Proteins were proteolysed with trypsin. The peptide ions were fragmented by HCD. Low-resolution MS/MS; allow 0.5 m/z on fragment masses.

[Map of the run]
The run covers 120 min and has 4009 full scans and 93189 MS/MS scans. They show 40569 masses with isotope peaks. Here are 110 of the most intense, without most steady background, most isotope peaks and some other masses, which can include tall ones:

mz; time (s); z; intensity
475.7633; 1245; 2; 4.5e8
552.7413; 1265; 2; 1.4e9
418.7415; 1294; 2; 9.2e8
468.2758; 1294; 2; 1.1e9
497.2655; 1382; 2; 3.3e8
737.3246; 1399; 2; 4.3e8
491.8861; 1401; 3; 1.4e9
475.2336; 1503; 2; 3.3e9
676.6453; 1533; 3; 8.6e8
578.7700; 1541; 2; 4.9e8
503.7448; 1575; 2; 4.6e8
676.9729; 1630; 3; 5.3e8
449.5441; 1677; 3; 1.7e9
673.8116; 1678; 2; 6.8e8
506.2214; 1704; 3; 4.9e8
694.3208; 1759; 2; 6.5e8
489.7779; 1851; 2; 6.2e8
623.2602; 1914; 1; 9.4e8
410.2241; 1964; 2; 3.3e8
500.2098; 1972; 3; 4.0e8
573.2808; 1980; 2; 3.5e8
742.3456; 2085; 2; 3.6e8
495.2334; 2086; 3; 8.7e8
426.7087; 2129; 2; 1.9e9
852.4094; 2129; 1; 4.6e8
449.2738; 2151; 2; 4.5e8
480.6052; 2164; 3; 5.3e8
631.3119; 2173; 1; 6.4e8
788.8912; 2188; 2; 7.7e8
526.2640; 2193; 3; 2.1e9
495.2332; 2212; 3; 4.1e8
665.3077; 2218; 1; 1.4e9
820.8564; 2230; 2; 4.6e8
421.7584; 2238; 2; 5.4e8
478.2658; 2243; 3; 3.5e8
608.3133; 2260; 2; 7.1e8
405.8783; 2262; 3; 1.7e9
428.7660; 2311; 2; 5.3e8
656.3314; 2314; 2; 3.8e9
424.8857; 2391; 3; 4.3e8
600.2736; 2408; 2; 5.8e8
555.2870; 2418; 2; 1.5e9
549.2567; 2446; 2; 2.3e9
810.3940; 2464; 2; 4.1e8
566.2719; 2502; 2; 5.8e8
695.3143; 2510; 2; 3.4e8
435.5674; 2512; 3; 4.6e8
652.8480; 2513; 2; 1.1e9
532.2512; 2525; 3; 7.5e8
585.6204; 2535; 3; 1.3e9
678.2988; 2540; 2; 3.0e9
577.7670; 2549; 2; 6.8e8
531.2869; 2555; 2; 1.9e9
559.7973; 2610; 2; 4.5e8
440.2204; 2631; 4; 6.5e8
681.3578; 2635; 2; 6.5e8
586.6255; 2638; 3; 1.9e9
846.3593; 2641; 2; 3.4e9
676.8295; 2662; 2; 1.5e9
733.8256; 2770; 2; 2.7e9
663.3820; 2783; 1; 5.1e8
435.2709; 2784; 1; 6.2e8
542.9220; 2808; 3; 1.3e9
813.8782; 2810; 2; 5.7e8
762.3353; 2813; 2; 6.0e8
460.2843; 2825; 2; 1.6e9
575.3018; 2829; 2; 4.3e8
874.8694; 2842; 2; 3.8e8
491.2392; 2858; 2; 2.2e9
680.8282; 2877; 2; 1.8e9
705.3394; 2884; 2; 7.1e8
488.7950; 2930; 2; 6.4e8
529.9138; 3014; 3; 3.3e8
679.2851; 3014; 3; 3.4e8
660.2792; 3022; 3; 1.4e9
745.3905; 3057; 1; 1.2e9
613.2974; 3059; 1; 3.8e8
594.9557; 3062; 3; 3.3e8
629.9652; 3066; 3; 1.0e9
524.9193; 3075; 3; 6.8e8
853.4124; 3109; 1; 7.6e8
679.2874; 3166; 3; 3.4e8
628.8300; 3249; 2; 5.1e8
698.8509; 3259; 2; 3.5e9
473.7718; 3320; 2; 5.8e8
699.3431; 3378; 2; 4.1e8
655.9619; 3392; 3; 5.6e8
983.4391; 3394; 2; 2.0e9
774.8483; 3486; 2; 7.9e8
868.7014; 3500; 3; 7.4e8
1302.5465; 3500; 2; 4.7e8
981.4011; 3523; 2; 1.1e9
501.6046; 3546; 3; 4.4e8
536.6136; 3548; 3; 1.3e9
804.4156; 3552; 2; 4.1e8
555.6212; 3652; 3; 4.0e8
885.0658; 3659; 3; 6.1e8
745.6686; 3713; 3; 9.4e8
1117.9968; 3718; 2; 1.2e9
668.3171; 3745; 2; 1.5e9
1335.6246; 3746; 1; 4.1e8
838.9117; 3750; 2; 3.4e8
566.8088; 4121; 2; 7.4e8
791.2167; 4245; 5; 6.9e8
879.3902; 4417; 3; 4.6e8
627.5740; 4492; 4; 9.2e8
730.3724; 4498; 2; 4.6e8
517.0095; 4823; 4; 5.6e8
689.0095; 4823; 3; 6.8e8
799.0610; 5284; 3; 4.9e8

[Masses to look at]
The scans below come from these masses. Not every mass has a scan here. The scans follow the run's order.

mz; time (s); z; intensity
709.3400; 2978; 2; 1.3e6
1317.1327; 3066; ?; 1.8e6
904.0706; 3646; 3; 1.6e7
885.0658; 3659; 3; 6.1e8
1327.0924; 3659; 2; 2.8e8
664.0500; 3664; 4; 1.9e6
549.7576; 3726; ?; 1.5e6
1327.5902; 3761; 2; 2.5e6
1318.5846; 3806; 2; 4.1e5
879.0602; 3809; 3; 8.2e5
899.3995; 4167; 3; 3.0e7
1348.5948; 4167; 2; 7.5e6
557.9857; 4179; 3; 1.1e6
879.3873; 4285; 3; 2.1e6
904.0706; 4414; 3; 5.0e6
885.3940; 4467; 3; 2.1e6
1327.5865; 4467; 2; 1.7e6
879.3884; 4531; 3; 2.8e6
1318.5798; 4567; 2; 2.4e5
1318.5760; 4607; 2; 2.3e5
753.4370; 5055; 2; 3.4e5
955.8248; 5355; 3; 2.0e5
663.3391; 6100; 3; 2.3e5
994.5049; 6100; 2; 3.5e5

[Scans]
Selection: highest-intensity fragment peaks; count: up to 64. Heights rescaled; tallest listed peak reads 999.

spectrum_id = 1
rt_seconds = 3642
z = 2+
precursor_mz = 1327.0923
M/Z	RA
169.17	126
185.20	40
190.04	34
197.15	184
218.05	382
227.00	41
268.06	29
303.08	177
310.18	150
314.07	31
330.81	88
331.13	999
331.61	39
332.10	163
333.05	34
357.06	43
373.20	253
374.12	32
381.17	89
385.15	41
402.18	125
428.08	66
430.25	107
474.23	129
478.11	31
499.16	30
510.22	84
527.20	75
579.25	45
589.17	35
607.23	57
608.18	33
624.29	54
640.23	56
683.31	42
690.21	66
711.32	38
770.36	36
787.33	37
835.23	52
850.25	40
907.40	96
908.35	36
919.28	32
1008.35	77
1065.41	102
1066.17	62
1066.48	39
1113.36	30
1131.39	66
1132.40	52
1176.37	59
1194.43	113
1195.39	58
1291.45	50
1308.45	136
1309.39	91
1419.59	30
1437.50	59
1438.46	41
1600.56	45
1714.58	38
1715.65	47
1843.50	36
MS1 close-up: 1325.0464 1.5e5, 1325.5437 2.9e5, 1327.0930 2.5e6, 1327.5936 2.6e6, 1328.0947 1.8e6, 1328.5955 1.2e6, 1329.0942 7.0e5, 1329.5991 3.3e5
Proposed peptide: C(+57.02)GLVPVLAENYENEGTGC(+57.02)TDTPEK [very strong]
Matched peaks: 373.20 = y3+, 474.23 = y4+, 589.17 = y5+, 690.21 = y6+, 850.25 = y7+, 907.40 = y8+, 1008.35 = y9+, 1065.41 = y10+, 1194.43 = y11+, 1308.45 = y12+, 1437.50 = y13+, 1600.56 = y14+, 1714.58 = y15+, 218.05 = b2+, 331.13 = b3+, 430.25 = b4+, 527.20 = b5+, 1176.37 = y11-H2O+, 1291.45 = y12-NH3+, 1419.59 = y13-H2O+, 314.07 = b3-NH3+, 510.22 = b5-NH3+, 190.04 = a2+, 303.08 = a3+, 402.18 = a4+, 499.16 = a5+, 711.32 = a7+, 374.12 = y3+ isotope, 908.35 = y8+ isotope, 1195.39 = y11+ isotope, 1309.39 = y12+ isotope, 1438.46 = y13+ isotope, 1715.65 = y15+ isotope

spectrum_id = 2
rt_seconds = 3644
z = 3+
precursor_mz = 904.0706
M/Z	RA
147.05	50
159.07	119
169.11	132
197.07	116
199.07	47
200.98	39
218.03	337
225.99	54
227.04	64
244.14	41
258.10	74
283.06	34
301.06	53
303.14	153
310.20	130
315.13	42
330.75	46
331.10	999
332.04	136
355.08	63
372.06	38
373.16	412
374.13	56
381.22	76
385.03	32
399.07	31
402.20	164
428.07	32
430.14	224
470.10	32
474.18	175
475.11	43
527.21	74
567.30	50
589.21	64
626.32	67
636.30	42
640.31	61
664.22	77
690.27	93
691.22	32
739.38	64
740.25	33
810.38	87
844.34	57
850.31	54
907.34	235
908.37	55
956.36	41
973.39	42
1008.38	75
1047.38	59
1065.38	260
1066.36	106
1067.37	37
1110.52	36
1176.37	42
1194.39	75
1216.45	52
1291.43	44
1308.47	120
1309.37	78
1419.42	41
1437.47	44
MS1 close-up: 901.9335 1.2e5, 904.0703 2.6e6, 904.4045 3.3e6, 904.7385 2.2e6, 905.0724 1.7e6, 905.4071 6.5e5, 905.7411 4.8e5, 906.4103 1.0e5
Relative to scan 1, this peptide measures about 57.02 Da heavier. Shared peaks include scan 1's y6+, y7+, y8+, y9+, y10+, y11+, y12+ and y13+.
Proposed peptide: C(+57.02)GLVPVLAE(+57.02)NYENEGTGC(+57.02)TDTPEK [weak]; or C(+57.02)GLVPVLAENYE(+57.02)NEGTGC(+57.02)TDTPEK [very weak]
The fragments leave the site open.
Matched peaks, assuming the first: 147.05 = y1+, 373.16 = y3+, 474.18 = y4+, 589.21 = y5+, 690.27 = y6+, 850.31 = y7+, 907.34 = y8+, 1008.38 = y9+, 1065.38 = y10+, 1194.39 = y11+, 1308.47 = y12+, 1437.47 = y13+, 218.03 = b2+, 331.10 = b3+, 430.14 = b4+, 527.21 = b5+, 626.32 = b6+, 739.38 = b7+, 810.38 = b8+, 1110.52 = b10+, 258.10 = y2-H2O+, 355.08 = y3-H2O+, 1047.38 = y10-H2O+, 1176.37 = y11-H2O+, 1291.43 = y12-NH3+, 303.14 = a3+, 402.20 = a4+, 374.13 = y3+ isotope, 475.11 = y4+ isotope, 691.22 = y6+ isotope, 740.25 = b7+ isotope, 908.37 = y8+ isotope, 1066.36 = y10+ isotope, 1309.37 = y12+ isotope

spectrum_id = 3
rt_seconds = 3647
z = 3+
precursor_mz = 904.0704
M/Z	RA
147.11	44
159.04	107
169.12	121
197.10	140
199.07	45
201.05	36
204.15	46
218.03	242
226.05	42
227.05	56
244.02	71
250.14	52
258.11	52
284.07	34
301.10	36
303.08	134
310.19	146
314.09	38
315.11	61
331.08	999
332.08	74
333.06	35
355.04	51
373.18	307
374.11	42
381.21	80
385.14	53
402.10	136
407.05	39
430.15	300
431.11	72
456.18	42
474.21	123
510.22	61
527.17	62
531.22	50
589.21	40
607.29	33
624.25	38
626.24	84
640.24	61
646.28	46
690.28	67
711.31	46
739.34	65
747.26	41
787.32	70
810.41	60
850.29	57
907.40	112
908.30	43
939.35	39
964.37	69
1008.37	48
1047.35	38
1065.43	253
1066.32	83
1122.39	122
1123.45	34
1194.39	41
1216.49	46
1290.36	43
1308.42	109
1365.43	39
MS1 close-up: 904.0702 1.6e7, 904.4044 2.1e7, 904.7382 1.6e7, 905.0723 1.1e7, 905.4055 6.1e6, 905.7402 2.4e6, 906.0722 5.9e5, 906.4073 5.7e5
Proposed peptide: no confident match

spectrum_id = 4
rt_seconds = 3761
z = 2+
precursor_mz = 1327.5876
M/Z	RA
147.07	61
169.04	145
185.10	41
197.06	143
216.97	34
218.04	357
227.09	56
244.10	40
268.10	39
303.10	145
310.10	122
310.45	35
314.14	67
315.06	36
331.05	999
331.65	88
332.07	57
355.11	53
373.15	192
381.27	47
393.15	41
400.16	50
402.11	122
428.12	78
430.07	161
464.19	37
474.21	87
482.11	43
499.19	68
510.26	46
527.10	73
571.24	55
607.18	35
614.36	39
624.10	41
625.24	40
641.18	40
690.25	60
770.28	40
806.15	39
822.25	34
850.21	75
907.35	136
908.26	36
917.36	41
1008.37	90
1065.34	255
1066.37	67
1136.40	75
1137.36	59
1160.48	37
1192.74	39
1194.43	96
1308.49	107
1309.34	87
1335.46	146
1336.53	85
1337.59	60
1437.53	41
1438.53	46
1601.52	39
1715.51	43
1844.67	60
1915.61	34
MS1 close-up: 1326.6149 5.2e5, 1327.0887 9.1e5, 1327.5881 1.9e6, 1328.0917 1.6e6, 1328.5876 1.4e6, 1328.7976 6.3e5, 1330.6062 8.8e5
Against scan 1, the neutral mass is about 0.99 Da heavier. Shared peaks include that scan's y3+, y4+, y6+, y7+, y8+, y9+, y10+ and y11+.
Proposed peptide: C(+57.02)GLVPVLAENYEN(+0.98)EGTGC(+57.02)TDTPEK [moderate]; or C(+57.02)GLVPVLAEN(+0.98)YENEGTGC(+57.02)TDTPEK [very weak]
The fragments leave the site open.
Matched peaks, assuming the first: 147.07 = y1+, 373.15 = y3+, 474.21 = y4+, 690.25 = y6+, 850.21 = y7+, 907.35 = y8+, 1008.37 = y9+, 1065.34 = y10+, 1194.43 = y11+, 1438.53 = y13+, 1601.52 = y14+, 1715.51 = y15+, 1844.67 = y16+, 1915.61 = y17+, 218.04 = b2+, 331.05 = b3+, 430.07 = b4+, 527.10 = b5+, 355.11 = y3-H2O+, 571.24 = y5-H2O+, 303.10 = a3+, 402.11 = a4+, 499.19 = a5+, 908.26 = y8+ isotope, 1066.37 = y10+ isotope

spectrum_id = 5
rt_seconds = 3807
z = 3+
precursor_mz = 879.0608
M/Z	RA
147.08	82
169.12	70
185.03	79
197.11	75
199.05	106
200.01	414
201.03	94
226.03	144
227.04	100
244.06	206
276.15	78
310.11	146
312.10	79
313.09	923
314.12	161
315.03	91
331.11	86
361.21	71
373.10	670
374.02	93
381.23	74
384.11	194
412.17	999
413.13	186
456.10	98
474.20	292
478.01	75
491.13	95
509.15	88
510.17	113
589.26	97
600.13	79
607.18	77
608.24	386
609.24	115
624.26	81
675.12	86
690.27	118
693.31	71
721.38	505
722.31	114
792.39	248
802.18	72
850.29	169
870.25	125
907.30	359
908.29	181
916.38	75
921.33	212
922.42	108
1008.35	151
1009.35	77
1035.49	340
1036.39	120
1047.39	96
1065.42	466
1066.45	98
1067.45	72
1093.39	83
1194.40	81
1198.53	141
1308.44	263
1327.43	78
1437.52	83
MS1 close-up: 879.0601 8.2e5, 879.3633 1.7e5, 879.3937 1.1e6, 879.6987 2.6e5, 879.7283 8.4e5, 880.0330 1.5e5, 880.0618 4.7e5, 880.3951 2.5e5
Proposed peptide: unidentified

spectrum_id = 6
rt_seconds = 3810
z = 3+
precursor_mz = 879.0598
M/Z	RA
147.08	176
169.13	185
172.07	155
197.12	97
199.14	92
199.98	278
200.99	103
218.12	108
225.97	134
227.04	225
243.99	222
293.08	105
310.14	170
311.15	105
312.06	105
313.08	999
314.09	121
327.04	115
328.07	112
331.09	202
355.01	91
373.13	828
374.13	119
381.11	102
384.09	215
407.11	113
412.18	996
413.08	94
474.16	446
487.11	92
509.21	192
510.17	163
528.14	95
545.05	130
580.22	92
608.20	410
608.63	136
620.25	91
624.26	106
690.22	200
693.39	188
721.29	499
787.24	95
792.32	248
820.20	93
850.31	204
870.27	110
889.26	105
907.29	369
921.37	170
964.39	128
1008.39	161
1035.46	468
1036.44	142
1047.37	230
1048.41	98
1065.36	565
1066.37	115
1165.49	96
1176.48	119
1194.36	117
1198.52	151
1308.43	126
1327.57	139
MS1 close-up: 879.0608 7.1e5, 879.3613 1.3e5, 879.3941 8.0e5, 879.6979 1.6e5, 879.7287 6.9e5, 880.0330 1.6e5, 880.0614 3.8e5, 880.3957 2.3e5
Proposed peptide: no confident match

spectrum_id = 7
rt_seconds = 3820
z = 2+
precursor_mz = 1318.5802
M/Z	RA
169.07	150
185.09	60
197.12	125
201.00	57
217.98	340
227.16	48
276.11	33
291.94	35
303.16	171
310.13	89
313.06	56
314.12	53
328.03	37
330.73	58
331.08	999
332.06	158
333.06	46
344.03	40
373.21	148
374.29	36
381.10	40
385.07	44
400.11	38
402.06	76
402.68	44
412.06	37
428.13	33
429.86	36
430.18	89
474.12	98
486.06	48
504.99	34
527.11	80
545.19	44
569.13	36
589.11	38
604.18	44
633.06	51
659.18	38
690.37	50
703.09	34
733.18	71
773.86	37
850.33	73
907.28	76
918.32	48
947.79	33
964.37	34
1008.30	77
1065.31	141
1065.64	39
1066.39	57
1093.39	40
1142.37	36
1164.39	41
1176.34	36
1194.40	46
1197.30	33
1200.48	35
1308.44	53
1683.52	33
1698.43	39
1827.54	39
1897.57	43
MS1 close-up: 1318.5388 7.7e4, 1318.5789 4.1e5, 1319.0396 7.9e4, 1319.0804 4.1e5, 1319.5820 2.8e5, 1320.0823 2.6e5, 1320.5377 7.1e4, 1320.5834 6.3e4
Relative to scan 1, the neutral mass is about 17.02 Da lighter. The peaks in common include scan 1's y5+, y6+, y7+, y8+, y9+, y10+, y11+ and y12+.
Proposed peptide: C(+57.02)GLVPVLAEN(-17.03)YENEGTGC(+57.02)TDTPEK [weak]; or C(+57.02)GLVPVLAENYEN(-17.03)EGTGC(+57.02)TDTPEK [very weak]
The fragments leave the site open.
Matched peaks, assuming the first: 276.11 = y2+, 373.21 = y3+, 474.12 = y4+, 589.11 = y5+, 690.37 = y6+, 850.33 = y7+, 907.28 = y8+, 1008.30 = y9+, 1065.31 = y10+, 1194.40 = y11+, 1308.44 = y12+, 1897.57 = y17+, 217.98 = b2+, 331.08 = b3+, 430.18 = b4+, 527.11 = b5+, 1176.34 = y11-H2O+, 313.06 = b3-H2O+, 412.06 = b4-H2O+, 303.16 = a3+, 402.06 = a4+, 374.29 = y3+ isotope

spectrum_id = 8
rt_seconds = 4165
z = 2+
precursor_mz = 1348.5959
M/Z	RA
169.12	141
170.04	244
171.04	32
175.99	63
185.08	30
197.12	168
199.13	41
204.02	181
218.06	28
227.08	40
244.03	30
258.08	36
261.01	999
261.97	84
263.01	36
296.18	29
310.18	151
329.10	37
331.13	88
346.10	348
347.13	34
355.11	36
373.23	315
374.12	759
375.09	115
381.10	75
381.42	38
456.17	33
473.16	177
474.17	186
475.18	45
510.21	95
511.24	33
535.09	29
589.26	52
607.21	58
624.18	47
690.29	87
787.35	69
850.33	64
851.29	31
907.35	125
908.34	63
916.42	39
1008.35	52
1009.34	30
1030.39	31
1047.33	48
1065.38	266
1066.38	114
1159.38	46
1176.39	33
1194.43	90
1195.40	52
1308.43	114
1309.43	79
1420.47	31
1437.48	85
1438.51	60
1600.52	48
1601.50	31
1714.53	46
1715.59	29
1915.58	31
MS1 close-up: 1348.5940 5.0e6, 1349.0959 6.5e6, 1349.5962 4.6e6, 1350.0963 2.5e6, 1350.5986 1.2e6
Relative to scan 1, this peptide measures about 43.01 Da heavier. Shared peaks include scan 1's y8+, y9+, y10+, y11+, y12+, y13+, y14+ and y15+. Moved by the same mass: that scan's b2+ to 261.01, b3+ to 374.12, b4+ to 473.16.
Proposed peptide: (+43.01)-C(+57.02)GLVPVLAENYENEGTGC(+57.02)TDTPEK [strong]
Matched peaks: 373.23 = y3+, 474.17 = y4+, 589.26 = y5+, 690.29 = y6+, 850.33 = y7+, 907.35 = y8+, 1008.35 = y9+, 1065.38 = y10+, 1194.43 = y11+, 1308.43 = y12+, 1437.48 = y13+, 1600.52 = y14+, 1714.53 = y15+, 204.02 = b1+, 261.01 = b2+, 374.12 = b3+, 473.16 = b4+, 258.08 = y2-H2O+, 355.11 = y3-H2O+, 1047.33 = y10-H2O+, 1176.39 = y11-H2O+, 1420.47 = y13-NH3+, 244.03 = b2-NH3+, 175.99 = a1+, 346.10 = a3+, 375.09 = b3+ isotope, 475.18 = y4+ isotope, 851.29 = y7+ isotope, 908.34 = y8+ isotope, 1009.34 = y9+ isotope, 1066.38 = y10+ isotope, 1195.40 = y11+ isotope, 1309.43 = y12+ isotope, 1438.51 = y13+ isotope, 1601.50 = y14+ isotope, 1715.59 = y15+ isotope

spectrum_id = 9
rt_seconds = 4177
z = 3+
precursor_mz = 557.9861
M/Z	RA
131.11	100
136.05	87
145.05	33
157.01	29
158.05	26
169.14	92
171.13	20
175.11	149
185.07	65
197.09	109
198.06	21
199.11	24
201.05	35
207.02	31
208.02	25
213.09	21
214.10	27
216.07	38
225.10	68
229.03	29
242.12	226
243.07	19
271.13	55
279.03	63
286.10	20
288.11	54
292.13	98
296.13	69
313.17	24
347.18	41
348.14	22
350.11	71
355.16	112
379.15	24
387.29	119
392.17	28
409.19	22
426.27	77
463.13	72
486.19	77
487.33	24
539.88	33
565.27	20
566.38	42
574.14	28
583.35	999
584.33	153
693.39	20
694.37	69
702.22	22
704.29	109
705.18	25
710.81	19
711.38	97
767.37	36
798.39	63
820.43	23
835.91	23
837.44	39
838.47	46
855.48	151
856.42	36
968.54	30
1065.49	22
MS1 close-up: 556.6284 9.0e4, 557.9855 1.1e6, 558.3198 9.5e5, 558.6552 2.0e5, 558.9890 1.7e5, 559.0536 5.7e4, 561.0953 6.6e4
Proposed peptide: LQLAYDLGSQPVVLR [very strong]
Matched peaks: 175.11 = y1+, 288.11 = y2+, 387.29 = y3+, 583.35 = y5+, 292.13 = y5++, 711.38 = y6+, 798.39 = y7+, 855.48 = y8+, 968.54 = y9+, 242.12 = b2+, 355.16 = b3+, 426.27 = b4+, 704.29 = b6+, 271.13 = y2-NH3+, 693.39 = y6-H2O+, 694.37 = y6-NH3+, 837.44 = y8-H2O+, 838.47 = y8-NH3+, 225.10 = b2-NH3+, 214.10 = a2+, 136.05 = imm. Y, 584.33 = y5+ isotope, 705.18 = b6+ isotope

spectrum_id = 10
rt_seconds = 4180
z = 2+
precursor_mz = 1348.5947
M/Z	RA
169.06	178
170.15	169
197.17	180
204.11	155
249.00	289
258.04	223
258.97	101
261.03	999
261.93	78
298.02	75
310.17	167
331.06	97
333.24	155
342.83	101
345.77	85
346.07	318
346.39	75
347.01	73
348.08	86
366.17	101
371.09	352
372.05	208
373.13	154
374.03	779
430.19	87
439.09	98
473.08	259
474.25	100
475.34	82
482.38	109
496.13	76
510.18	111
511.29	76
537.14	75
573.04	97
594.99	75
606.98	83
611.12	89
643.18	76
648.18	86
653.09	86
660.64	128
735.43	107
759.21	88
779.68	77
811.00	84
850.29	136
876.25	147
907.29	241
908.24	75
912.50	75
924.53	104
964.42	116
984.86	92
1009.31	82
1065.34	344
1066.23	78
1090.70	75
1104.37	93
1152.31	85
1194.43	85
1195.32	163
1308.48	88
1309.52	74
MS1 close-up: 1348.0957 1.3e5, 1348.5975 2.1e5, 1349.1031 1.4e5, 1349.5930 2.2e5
Proposed peptide: (+43.01)-C(+57.02)GLVPVLAENYENEGTGC(+57.02)TDTPEK [weak]
Matched peaks: 373.13 = y3+, 850.29 = y7+, 907.29 = y8+, 1065.34 = y10+, 1194.43 = y11+, 1308.48 = y12+, 204.11 = b1+, 261.03 = b2+, 374.03 = b3+, 473.08 = b4+, 258.04 = y2-H2O+, 964.42 = b9-H2O+, 346.07 = a3+, 908.24 = y8+ isotope, 1066.23 = y10+ isotope, 1309.52 = y12+ isotope

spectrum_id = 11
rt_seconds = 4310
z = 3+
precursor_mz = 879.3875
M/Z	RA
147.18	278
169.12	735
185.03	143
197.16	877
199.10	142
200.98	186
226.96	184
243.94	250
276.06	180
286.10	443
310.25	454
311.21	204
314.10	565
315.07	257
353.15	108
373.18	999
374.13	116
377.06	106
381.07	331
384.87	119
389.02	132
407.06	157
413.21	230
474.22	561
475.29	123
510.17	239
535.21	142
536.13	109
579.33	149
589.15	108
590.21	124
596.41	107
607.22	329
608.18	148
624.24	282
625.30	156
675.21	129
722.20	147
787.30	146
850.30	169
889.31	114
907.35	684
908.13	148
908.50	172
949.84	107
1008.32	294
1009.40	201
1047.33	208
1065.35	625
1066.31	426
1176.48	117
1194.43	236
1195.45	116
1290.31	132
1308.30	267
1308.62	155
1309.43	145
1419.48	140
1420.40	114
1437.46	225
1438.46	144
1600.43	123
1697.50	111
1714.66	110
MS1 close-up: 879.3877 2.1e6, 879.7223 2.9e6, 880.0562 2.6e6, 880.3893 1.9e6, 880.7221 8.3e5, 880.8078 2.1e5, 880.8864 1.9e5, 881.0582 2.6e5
Against scan 1, this peptide measures about 17.03 Da lighter. The peaks in common include scan 1's y7+, y8+, y9+, y10+, y11+, y12+, y13+ and y15+. Shifted by that mass: scan 1's b2+ to 200.98, b3+ to 314.10, b4+ to 413.21, b5+ to 510.17.
Proposed peptide: C(+39.99)GLVPVLAENYENEGTGC(+57.02)TDTPEK [moderate]
Matched peaks: 147.18 = y1+, 276.06 = y2+, 373.18 = y3+, 474.22 = y4+, 589.15 = y5+, 850.30 = y7+, 907.35 = y8+, 1008.32 = y9+, 1065.35 = y10+, 1194.43 = y11+, 1308.62 = y12+, 1437.46 = y13+, 1714.66 = y15+, 200.98 = b2+, 314.10 = b3+, 413.21 = b4+, 510.17 = b5+, 889.31 = y8-H2O+, 1047.33 = y10-H2O+, 1176.48 = y11-H2O+, 1419.48 = y13-H2O+, 286.10 = a3+, 722.20 = b7+ or b13++, 374.13 = y3+ isotope, 475.29 = y4+ isotope, 1009.40 = y9+ isotope, 1066.31 = y10+ isotope, 1195.45 = y11+ isotope, 1309.43 = y12+ isotope, 1420.40 = y13-H2O+ isotope, 1438.46 = y13+ isotope

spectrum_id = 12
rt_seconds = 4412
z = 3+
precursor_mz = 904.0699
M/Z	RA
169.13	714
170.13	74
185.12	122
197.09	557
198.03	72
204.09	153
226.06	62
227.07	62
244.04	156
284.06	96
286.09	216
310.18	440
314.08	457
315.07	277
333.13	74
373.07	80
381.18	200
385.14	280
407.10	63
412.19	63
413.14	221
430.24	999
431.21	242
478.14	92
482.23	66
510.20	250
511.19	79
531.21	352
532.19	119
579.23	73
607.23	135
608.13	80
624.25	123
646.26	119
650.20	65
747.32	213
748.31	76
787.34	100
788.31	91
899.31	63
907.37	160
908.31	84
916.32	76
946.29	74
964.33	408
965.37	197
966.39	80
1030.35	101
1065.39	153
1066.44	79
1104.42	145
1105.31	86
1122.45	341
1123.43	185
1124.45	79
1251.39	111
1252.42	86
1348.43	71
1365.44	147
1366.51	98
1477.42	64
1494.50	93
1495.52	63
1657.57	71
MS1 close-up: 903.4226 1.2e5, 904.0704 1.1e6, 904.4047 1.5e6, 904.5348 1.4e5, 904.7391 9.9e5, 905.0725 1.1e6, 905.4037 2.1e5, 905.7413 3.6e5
Proposed peptide: C(+57.02)GLVPVLAENYENEGTGC(+57.02)TDTPE(+57.02)K [weak]; or C(+57.02)GLVPVLAENYENEGTGC(+57.02)TDTPEK(+57.02) [very weak]
The fragments leave the site open.
Matched peaks, assuming the first: 333.13 = y2+, 430.24 = y3+, 531.21 = y4+, 646.26 = y5+, 747.32 = y6+, 907.37 = y7+, 964.33 = y8+, 1065.39 = y9+, 1122.45 = y10+, 1251.39 = y11+, 1365.44 = y12+, 1494.50 = y13+, 1657.57 = y14+, 946.29 = y8-H2O+, 1104.42 = y10-H2O+, 1348.43 = y12-NH3+, 510.20 = b5-NH3+, 413.14 = y3-NH3+ or b4-NH3+, 431.21 = y3+ isotope, 511.19 = b5-NH3+ isotope, 532.19 = y4+ isotope, 908.31 = y7+ isotope, 965.37 = y8+ isotope, 1066.44 = y9+ isotope, 1105.31 = y10-H2O+ isotope, 1123.43 = y10+ isotope, 1252.42 = y11+ isotope, 1366.51 = y12+ isotope, 1495.52 = y13+ isotope

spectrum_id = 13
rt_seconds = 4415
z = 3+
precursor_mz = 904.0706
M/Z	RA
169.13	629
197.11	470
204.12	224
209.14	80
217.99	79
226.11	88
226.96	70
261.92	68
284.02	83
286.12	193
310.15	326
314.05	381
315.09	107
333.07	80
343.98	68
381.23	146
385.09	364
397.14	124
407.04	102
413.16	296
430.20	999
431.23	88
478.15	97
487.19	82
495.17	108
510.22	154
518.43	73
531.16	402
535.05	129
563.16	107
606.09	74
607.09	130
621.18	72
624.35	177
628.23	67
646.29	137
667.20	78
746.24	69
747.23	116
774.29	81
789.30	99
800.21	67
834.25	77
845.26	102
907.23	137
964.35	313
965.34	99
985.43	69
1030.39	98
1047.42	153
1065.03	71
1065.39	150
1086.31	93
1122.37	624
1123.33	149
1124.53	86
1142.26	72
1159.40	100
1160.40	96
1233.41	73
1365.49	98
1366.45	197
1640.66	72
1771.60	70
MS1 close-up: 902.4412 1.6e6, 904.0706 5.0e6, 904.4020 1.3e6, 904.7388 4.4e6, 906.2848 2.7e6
Proposed peptide: C(+57.02)GLVPVLAENYENEGTGC(+57.02)TDTPEK(+57.02) [weak]; or C(+57.02)GLVPVLAENYENEGTGC(+57.02)TDTPE(+57.02)K [very weak]
The fragments leave the site open.
Matched peaks, assuming the first: 204.12 = y1+, 333.07 = y2+, 531.16 = y4+, 646.29 = y5+, 747.23 = y6+, 907.23 = y7+, 964.35 = y8+, 1065.39 = y9+, 1122.37 = y10+, 1365.49 = y12+, 1771.60 = y15+, 217.99 = b2+, 413.16 = y3-NH3+, 628.23 = y5-H2O+, 1047.42 = y9-H2O+, 1233.41 = y11-H2O+, 1640.66 = y14-NH3+, 510.22 = b5-NH3+, 430.20 = y3+ or b4+, 965.34 = y8+ isotope, 1123.33 = y10+ isotope

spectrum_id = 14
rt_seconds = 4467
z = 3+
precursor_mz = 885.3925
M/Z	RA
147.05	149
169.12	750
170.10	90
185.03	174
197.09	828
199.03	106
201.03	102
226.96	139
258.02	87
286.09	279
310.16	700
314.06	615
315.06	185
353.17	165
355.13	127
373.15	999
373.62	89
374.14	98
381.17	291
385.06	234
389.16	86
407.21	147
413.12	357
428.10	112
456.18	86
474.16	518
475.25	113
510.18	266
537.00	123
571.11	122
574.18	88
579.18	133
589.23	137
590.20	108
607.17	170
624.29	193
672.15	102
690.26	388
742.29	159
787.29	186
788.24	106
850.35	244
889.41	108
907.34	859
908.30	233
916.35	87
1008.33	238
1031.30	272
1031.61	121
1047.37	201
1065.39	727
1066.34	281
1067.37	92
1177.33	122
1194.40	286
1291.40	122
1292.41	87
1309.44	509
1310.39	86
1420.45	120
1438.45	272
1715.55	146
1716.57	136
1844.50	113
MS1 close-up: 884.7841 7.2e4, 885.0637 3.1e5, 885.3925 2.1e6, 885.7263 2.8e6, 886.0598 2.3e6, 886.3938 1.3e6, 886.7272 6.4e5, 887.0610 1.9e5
Against scan 1, this peptide measures about 0.99 Da heavier. Recurring here: that scan's y4+, y5+, y6+, y7+, y8+, y9+, y10+ and y11+.
Proposed peptide: C(+57.02)GLVPVLAENYEN(+0.98)EGTGC(+57.02)TDTPEK [strong]
Matched peaks: 147.05 = y1+, 373.15 = y3+, 474.16 = y4+, 589.23 = y5+, 690.26 = y6+, 850.35 = y7+, 907.34 = y8+, 1008.33 = y9+, 1065.39 = y10+, 1194.40 = y11+, 1309.44 = y12+, 1438.45 = y13+, 1715.55 = y15+, 1844.50 = y16+, 258.02 = y2-H2O+, 355.13 = y3-H2O+, 456.18 = y4-H2O+, 571.11 = y5-H2O+, 1047.37 = y10-H2O+, 1177.33 = y11-NH3+, 1291.40 = y12-H2O+, 1420.45 = y13-H2O+, 314.06 = b6++ or b3-NH3+, 475.25 = y4+ isotope, 908.30 = y8+ isotope, 1066.34 = y10+ isotope, 1292.41 = y12-H2O+ isotope, 1310.39 = y12+ isotope, 1716.57 = y15+ isotope

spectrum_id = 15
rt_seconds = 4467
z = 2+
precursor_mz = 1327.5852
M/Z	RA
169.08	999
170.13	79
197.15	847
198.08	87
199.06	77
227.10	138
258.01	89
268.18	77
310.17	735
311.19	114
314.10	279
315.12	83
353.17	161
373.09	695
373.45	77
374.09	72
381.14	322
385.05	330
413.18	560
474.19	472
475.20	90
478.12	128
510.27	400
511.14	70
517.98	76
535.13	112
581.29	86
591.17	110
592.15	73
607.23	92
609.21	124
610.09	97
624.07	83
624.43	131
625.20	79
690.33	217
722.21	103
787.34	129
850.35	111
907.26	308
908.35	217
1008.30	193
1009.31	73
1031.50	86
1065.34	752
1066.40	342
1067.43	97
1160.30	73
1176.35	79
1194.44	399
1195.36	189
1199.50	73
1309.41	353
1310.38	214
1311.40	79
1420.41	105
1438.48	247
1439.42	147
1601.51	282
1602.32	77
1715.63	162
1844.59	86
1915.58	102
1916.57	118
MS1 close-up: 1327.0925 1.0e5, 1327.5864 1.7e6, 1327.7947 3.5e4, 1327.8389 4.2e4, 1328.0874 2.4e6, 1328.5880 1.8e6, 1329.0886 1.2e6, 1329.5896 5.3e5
Same neutral mass as scan 14, in a different charge state and at about the same time. Recurring here: scan 14's y8+, y9+, y10+, y11+, y12+, y13+, y15+ and y16+.
Proposed peptide: C(+57.02)GLVPVLAENYEN(+0.98)EGTGC(+57.02)TDTPEK [strong]
Matched peaks: 373.09 = y3+, 474.19 = y4+, 690.33 = y6+, 850.35 = y7+, 907.26 = y8+, 1008.30 = y9+, 1065.34 = y10+, 1194.44 = y11+, 1309.41 = y12+, 1438.48 = y13+, 1601.51 = y14+, 1715.63 = y15+, 1844.59 = y16+, 1915.58 = y17+, 258.01 = y2-H2O+, 1176.35 = y11-H2O+, 1420.41 = y13-H2O+, 609.21 = b6-NH3+, 1199.50 = b11-NH3+, 475.20 = y4+ isotope, 908.35 = y8+ isotope, 1009.31 = y9+ isotope, 1066.40 = y10+ isotope, 1195.36 = y11+ isotope, 1310.38 = y12+ isotope, 1439.42 = y13+ isotope, 1602.32 = y14+ isotope, 1916.57 = y17+ isotope

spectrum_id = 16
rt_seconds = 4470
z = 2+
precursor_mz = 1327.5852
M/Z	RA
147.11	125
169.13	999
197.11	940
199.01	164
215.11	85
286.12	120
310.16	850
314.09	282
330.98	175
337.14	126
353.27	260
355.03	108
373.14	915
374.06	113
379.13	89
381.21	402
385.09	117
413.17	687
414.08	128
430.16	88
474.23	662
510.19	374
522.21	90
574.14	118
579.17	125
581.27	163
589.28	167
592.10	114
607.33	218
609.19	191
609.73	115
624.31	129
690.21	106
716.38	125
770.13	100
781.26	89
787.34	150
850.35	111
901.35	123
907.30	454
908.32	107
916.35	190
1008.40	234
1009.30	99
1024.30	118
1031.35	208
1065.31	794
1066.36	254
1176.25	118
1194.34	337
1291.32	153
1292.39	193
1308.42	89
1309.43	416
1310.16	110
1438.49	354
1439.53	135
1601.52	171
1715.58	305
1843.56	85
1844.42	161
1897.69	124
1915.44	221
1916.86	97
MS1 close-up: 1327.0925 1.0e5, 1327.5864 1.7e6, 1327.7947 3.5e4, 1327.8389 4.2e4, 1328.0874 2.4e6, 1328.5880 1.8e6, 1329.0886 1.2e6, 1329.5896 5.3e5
The same precursor as scan 15 and at about the same time. Shared peaks include scan 15's y10+, y11+, y12+, y13+, y14+, y15+, y16+ and y17+.
Proposed peptide: C(+57.02)GLVPVLAENYEN(+0.98)EGTGC(+57.02)TDTPEK [strong]
Matched peaks: 147.11 = y1+, 373.14 = y3+, 474.23 = y4+, 589.28 = y5+, 690.21 = y6+, 850.35 = y7+, 907.30 = y8+, 1008.40 = y9+, 1065.31 = y10+, 1194.34 = y11+, 1309.43 = y12+, 1438.49 = y13+, 1601.52 = y14+, 1715.58 = y15+, 1844.42 = y16+, 1915.44 = y17+, 330.98 = b3+, 430.16 = b4+, 355.03 = y3-H2O+, 1176.25 = y11-H2O+, 1292.39 = y12-NH3+, 1897.69 = y17-H2O+, 374.06 = y3+ isotope, 908.32 = y8+ isotope, 1009.30 = y9+ isotope, 1066.36 = y10+ isotope, 1439.53 = y13+ isotope

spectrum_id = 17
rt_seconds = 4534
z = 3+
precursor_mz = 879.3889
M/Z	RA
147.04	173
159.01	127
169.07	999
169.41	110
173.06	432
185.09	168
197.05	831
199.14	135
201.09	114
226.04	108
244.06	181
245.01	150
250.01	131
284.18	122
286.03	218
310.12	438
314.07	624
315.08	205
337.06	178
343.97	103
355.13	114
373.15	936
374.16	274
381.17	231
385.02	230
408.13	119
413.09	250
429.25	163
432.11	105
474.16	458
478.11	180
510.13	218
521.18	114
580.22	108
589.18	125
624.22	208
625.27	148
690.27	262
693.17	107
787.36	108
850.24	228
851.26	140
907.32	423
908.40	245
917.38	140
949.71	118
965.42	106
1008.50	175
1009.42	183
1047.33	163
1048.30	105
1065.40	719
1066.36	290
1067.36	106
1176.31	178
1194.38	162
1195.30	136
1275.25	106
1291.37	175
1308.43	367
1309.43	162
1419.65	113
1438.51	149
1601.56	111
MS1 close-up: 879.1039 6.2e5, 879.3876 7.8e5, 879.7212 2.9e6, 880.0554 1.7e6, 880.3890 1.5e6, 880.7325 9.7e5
Against scan 1, the neutral mass is about 17.03 Da lighter. Recurring here: that scan's y4+, y5+, y6+, y7+, y8+, y10+, y11+ and y12+. Shifted by that mass: that scan's b2+ to 201.09, b3+ to 314.07, b4+ to 413.09, b5+ to 510.13.
Proposed peptide: C(+39.99)GLVPVLAENYENEGTGC(+57.02)TDTPEK [moderate]
Matched peaks: 147.04 = y1+, 373.15 = y3+, 474.16 = y4+, 589.18 = y5+, 690.27 = y6+, 850.24 = y7+, 907.32 = y8+, 1065.40 = y10+, 1194.38 = y11+, 1308.43 = y12+, 201.09 = b2+, 314.07 = b3+, 413.09 = b4+, 510.13 = b5+, 355.13 = y3-H2O+, 1047.33 = y10-H2O+, 173.06 = a2+, 286.03 = a3+, 1008.50 = y9+ or a10+, 374.16 = y3+ isotope, 851.26 = y7+ isotope, 908.40 = y8+ isotope, 1048.30 = y10-H2O+ isotope, 1066.36 = y10+ isotope, 1195.30 = y11+ isotope, 1309.43 = y12+ isotope

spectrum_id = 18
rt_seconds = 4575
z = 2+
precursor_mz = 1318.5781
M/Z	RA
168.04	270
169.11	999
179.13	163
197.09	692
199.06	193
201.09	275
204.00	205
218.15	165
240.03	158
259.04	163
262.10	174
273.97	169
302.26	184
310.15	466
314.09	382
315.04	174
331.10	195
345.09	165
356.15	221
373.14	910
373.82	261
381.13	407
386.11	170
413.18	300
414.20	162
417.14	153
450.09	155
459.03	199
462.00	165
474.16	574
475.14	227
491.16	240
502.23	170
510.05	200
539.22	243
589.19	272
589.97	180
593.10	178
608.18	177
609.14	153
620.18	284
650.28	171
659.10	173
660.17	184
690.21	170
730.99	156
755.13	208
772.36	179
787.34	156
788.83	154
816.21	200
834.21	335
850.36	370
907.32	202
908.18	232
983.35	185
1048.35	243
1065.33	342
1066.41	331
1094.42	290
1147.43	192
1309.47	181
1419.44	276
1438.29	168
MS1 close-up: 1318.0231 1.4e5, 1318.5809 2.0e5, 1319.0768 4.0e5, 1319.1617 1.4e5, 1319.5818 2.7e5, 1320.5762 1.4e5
Relative to scan 1, this peptide measures about 17.03 Da lighter. Recurring here: that scan's y3+, y4+, y5+, y6+, y7+, y8+ and y10+. Moved by the same mass: that scan's b2+ to 201.09, b3+ to 314.09, b4+ to 413.18, b5+ to 510.05.
Proposed peptide: C(+39.99)GLVPVLAENYENEGTGC(+57.02)TDTPEK [moderate]
Matched peaks: 373.14 = y3+, 474.16 = y4+, 589.19 = y5+, 690.21 = y6+, 850.36 = y7+, 907.32 = y8+, 1065.33 = y10+, 201.09 = b2+, 314.09 = b3+, 413.18 = b4+, 510.05 = b5+, 259.04 = y2-NH3+, 356.15 = y3-NH3+, 1048.35 = y10-NH3+, 1309.47 = parent-H2O++, 475.14 = y4+ isotope

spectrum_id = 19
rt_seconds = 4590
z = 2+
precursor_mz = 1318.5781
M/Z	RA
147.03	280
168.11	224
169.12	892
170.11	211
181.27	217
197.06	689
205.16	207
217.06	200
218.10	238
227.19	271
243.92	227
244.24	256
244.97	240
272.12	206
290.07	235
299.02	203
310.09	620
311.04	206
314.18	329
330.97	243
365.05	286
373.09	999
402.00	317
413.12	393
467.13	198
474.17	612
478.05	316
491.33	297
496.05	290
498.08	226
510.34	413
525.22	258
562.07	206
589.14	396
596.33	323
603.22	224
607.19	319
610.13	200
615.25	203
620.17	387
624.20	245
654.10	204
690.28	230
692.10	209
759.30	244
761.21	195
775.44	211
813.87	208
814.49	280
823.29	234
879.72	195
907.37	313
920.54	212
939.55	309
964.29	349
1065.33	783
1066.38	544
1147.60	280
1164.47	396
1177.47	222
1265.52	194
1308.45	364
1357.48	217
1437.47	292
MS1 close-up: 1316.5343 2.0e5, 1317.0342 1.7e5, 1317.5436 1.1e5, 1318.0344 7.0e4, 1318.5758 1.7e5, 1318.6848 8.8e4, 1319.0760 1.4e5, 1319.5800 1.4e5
Compared with scan 1, this peptide measures about 17.03 Da lighter. The peaks in common include scan 1's y3+, y4+, y5+, y6+, y8+, y10+, y12+ and y13+. Moved by the same mass: that scan's b3+ to 314.18, b4+ to 413.12, b5+ to 510.34.
Proposed peptide: C(+39.99)GLVPVLAENYENEGTGC(+57.02)TDTPEK [moderate]
Matched peaks: 147.03 = y1+, 373.09 = y3+, 474.17 = y4+, 589.14 = y5+, 690.28 = y6+, 907.37 = y8+, 1065.33 = y10+, 1308.45 = y12+, 1437.47 = y13+, 314.18 = b3+, 413.12 = b4+, 510.34 = b5+, 1177.47 = y11-NH3+, 775.44 = b8-H2O+, 1066.38 = y10+ isotope

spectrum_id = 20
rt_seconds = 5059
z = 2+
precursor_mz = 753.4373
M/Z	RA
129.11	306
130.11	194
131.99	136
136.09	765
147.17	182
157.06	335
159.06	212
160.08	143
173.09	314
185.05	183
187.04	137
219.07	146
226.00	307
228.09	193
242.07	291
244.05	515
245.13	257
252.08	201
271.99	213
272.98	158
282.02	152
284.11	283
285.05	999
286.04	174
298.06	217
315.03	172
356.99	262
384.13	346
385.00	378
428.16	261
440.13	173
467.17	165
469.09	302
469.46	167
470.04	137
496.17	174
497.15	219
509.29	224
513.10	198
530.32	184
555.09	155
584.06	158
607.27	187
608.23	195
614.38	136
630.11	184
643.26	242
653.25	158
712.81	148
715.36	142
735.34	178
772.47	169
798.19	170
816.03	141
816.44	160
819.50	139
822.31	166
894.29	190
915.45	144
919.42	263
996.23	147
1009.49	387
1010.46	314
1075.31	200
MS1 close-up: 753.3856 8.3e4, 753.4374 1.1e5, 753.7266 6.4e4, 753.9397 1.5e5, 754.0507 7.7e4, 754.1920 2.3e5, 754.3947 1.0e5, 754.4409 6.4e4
Proposed peptide: (+43.01)-LQVLGEGLLAPQPK [strong]
Matched peaks: 244.05 = y2+, 469.09 = y4+, 653.25 = y6+, 1009.49 = y10+, 157.06 = b1+, 285.05 = b2+, 384.13 = b3+, 497.15 = b4+, 226.00 = y2-H2O+, 129.11 = a1+ or y1-H2O+, 1010.46 = y10+ isotope

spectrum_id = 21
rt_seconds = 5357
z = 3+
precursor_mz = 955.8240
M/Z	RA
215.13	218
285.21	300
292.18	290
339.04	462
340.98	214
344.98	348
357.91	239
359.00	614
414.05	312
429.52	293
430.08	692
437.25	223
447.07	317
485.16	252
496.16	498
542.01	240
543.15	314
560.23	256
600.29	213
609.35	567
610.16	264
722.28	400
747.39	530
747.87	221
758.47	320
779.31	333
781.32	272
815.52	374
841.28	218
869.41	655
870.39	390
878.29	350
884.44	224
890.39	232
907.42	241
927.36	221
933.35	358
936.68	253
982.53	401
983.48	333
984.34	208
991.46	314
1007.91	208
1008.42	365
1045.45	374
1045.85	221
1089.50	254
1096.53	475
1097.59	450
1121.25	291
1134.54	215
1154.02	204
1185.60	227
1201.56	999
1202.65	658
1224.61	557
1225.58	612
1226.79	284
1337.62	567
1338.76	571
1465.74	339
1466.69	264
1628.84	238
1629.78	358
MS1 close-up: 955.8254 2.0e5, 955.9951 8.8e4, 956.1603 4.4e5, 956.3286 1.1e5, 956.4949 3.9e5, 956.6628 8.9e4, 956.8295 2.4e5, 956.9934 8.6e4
Proposed peptide: QSC(+57.02)ALYQTLGDYKLQNLFLIGYTR [very strong]
Matched peaks: 496.16 = y4+, 609.35 = y5+, 722.28 = y6+, 869.41 = y7+, 982.53 = y8+, 1096.53 = y9+, 1224.61 = y10+, 1337.62 = y11+, 1465.74 = y12+, 1628.84 = y13+, 1008.42 = y17++, 1154.02 = y19++, 884.44 = y22+++, 447.07 = b4+, 560.23 = b5+, 1185.60 = b20++, 359.00 = b3-NH3+, 430.08 = b4-NH3+, 543.15 = b5-NH3+, 933.35 = b16-H2O++, 610.16 = y5+ isotope, 870.39 = y7+ isotope, 1338.76 = y11+ isotope, 1466.69 = y12+ isotope

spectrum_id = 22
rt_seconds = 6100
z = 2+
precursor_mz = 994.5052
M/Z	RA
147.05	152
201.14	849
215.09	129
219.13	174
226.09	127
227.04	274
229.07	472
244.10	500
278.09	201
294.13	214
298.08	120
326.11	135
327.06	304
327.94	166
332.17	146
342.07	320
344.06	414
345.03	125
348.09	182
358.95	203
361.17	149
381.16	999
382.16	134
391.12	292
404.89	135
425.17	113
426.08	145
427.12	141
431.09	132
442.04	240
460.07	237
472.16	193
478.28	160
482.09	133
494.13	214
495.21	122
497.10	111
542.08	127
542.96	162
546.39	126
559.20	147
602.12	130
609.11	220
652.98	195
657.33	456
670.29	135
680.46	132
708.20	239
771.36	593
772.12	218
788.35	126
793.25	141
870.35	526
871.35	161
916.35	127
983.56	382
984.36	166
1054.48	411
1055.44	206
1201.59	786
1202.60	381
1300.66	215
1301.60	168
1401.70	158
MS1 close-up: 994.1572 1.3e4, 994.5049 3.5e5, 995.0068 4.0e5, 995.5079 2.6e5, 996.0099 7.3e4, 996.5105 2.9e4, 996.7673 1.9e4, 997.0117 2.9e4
Proposed peptide: DLDQDTVFALVNYISFK [very strong]
Matched peaks: 147.05 = y1+, 294.13 = y2+, 381.16 = y3+, 494.13 = y4+, 657.33 = y5+, 771.36 = y6+, 870.35 = y7+, 983.56 = y8+, 1054.48 = y9+, 1201.59 = y10+, 1300.66 = y11+, 1401.70 = y12+, 229.07 = b2+, 344.06 = b3+, 472.16 = b4+, 326.11 = b3-H2O+, 670.29 = b6-H2O+, 916.35 = b8-H2O+, 201.14 = a2+, 559.20 = a5+, 382.16 = y3+ isotope, 871.35 = y7+ isotope, 984.36 = y8+ isotope, 1055.44 = y9+ isotope, 1202.60 = y10+ isotope, 1301.60 = y11+ isotope

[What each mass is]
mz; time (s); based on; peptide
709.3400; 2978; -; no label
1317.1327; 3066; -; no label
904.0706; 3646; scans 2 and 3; C(+57.02)GLVPVLAE(+57.02)NYENEGTGC(+57.02)TDTPEK (uncertain)
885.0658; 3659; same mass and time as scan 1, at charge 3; C(+57.02)GLVPVLAENYENEGTGC(+57.02)TDTPEK
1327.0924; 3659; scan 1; C(+57.02)GLVPVLAENYENEGTGC(+57.02)TDTPEK
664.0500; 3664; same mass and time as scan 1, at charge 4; C(+57.02)GLVPVLAENYENEGTGC(+57.02)TDTPEK
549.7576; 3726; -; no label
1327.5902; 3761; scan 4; C(+57.02)GLVPVLAENYEN(+0.98)EGTGC(+57.02)TDTPEK (site uncertain)
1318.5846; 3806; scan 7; C(+57.02)GLVPVLAEN(-17.03)YENEGTGC(+57.02)TDTPEK (uncertain)
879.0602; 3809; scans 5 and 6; no label
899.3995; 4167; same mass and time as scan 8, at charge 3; (+43.01)-C(+57.02)GLVPVLAENYENEGTGC(+57.02)TDTPEK
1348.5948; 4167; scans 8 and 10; (+43.01)-C(+57.02)GLVPVLAENYENEGTGC(+57.02)TDTPEK
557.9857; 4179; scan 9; LQLAYDLGSQPVVLR
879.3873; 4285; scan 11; C(+39.99)GLVPVLAENYENEGTGC(+57.02)TDTPEK (uncertain)
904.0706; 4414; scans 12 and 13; C(+57.02)GLVPVLAENYENEGTGC(+57.02)TDTPEK(+57.02) (only a guess)
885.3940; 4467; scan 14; C(+57.02)GLVPVLAENYEN(+0.98)EGTGC(+57.02)TDTPEK
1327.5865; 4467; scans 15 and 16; C(+57.02)GLVPVLAENYEN(+0.98)EGTGC(+57.02)TDTPEK
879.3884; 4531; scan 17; C(+39.99)GLVPVLAENYENEGTGC(+57.02)TDTPEK (uncertain)
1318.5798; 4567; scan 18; C(+39.99)GLVPVLAENYENEGTGC(+57.02)TDTPEK (uncertain)
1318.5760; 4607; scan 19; C(+39.99)GLVPVLAENYENEGTGC(+57.02)TDTPEK (uncertain)
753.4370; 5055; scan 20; (+43.01)-LQVLGEGLLAPQPK
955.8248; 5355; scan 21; QSC(+57.02)ALYQTLGDYKLQNLFLIGYTR
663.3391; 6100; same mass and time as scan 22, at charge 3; DLDQDTVFALVNYISFK
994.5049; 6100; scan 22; DLDQDTVFALVNYISFK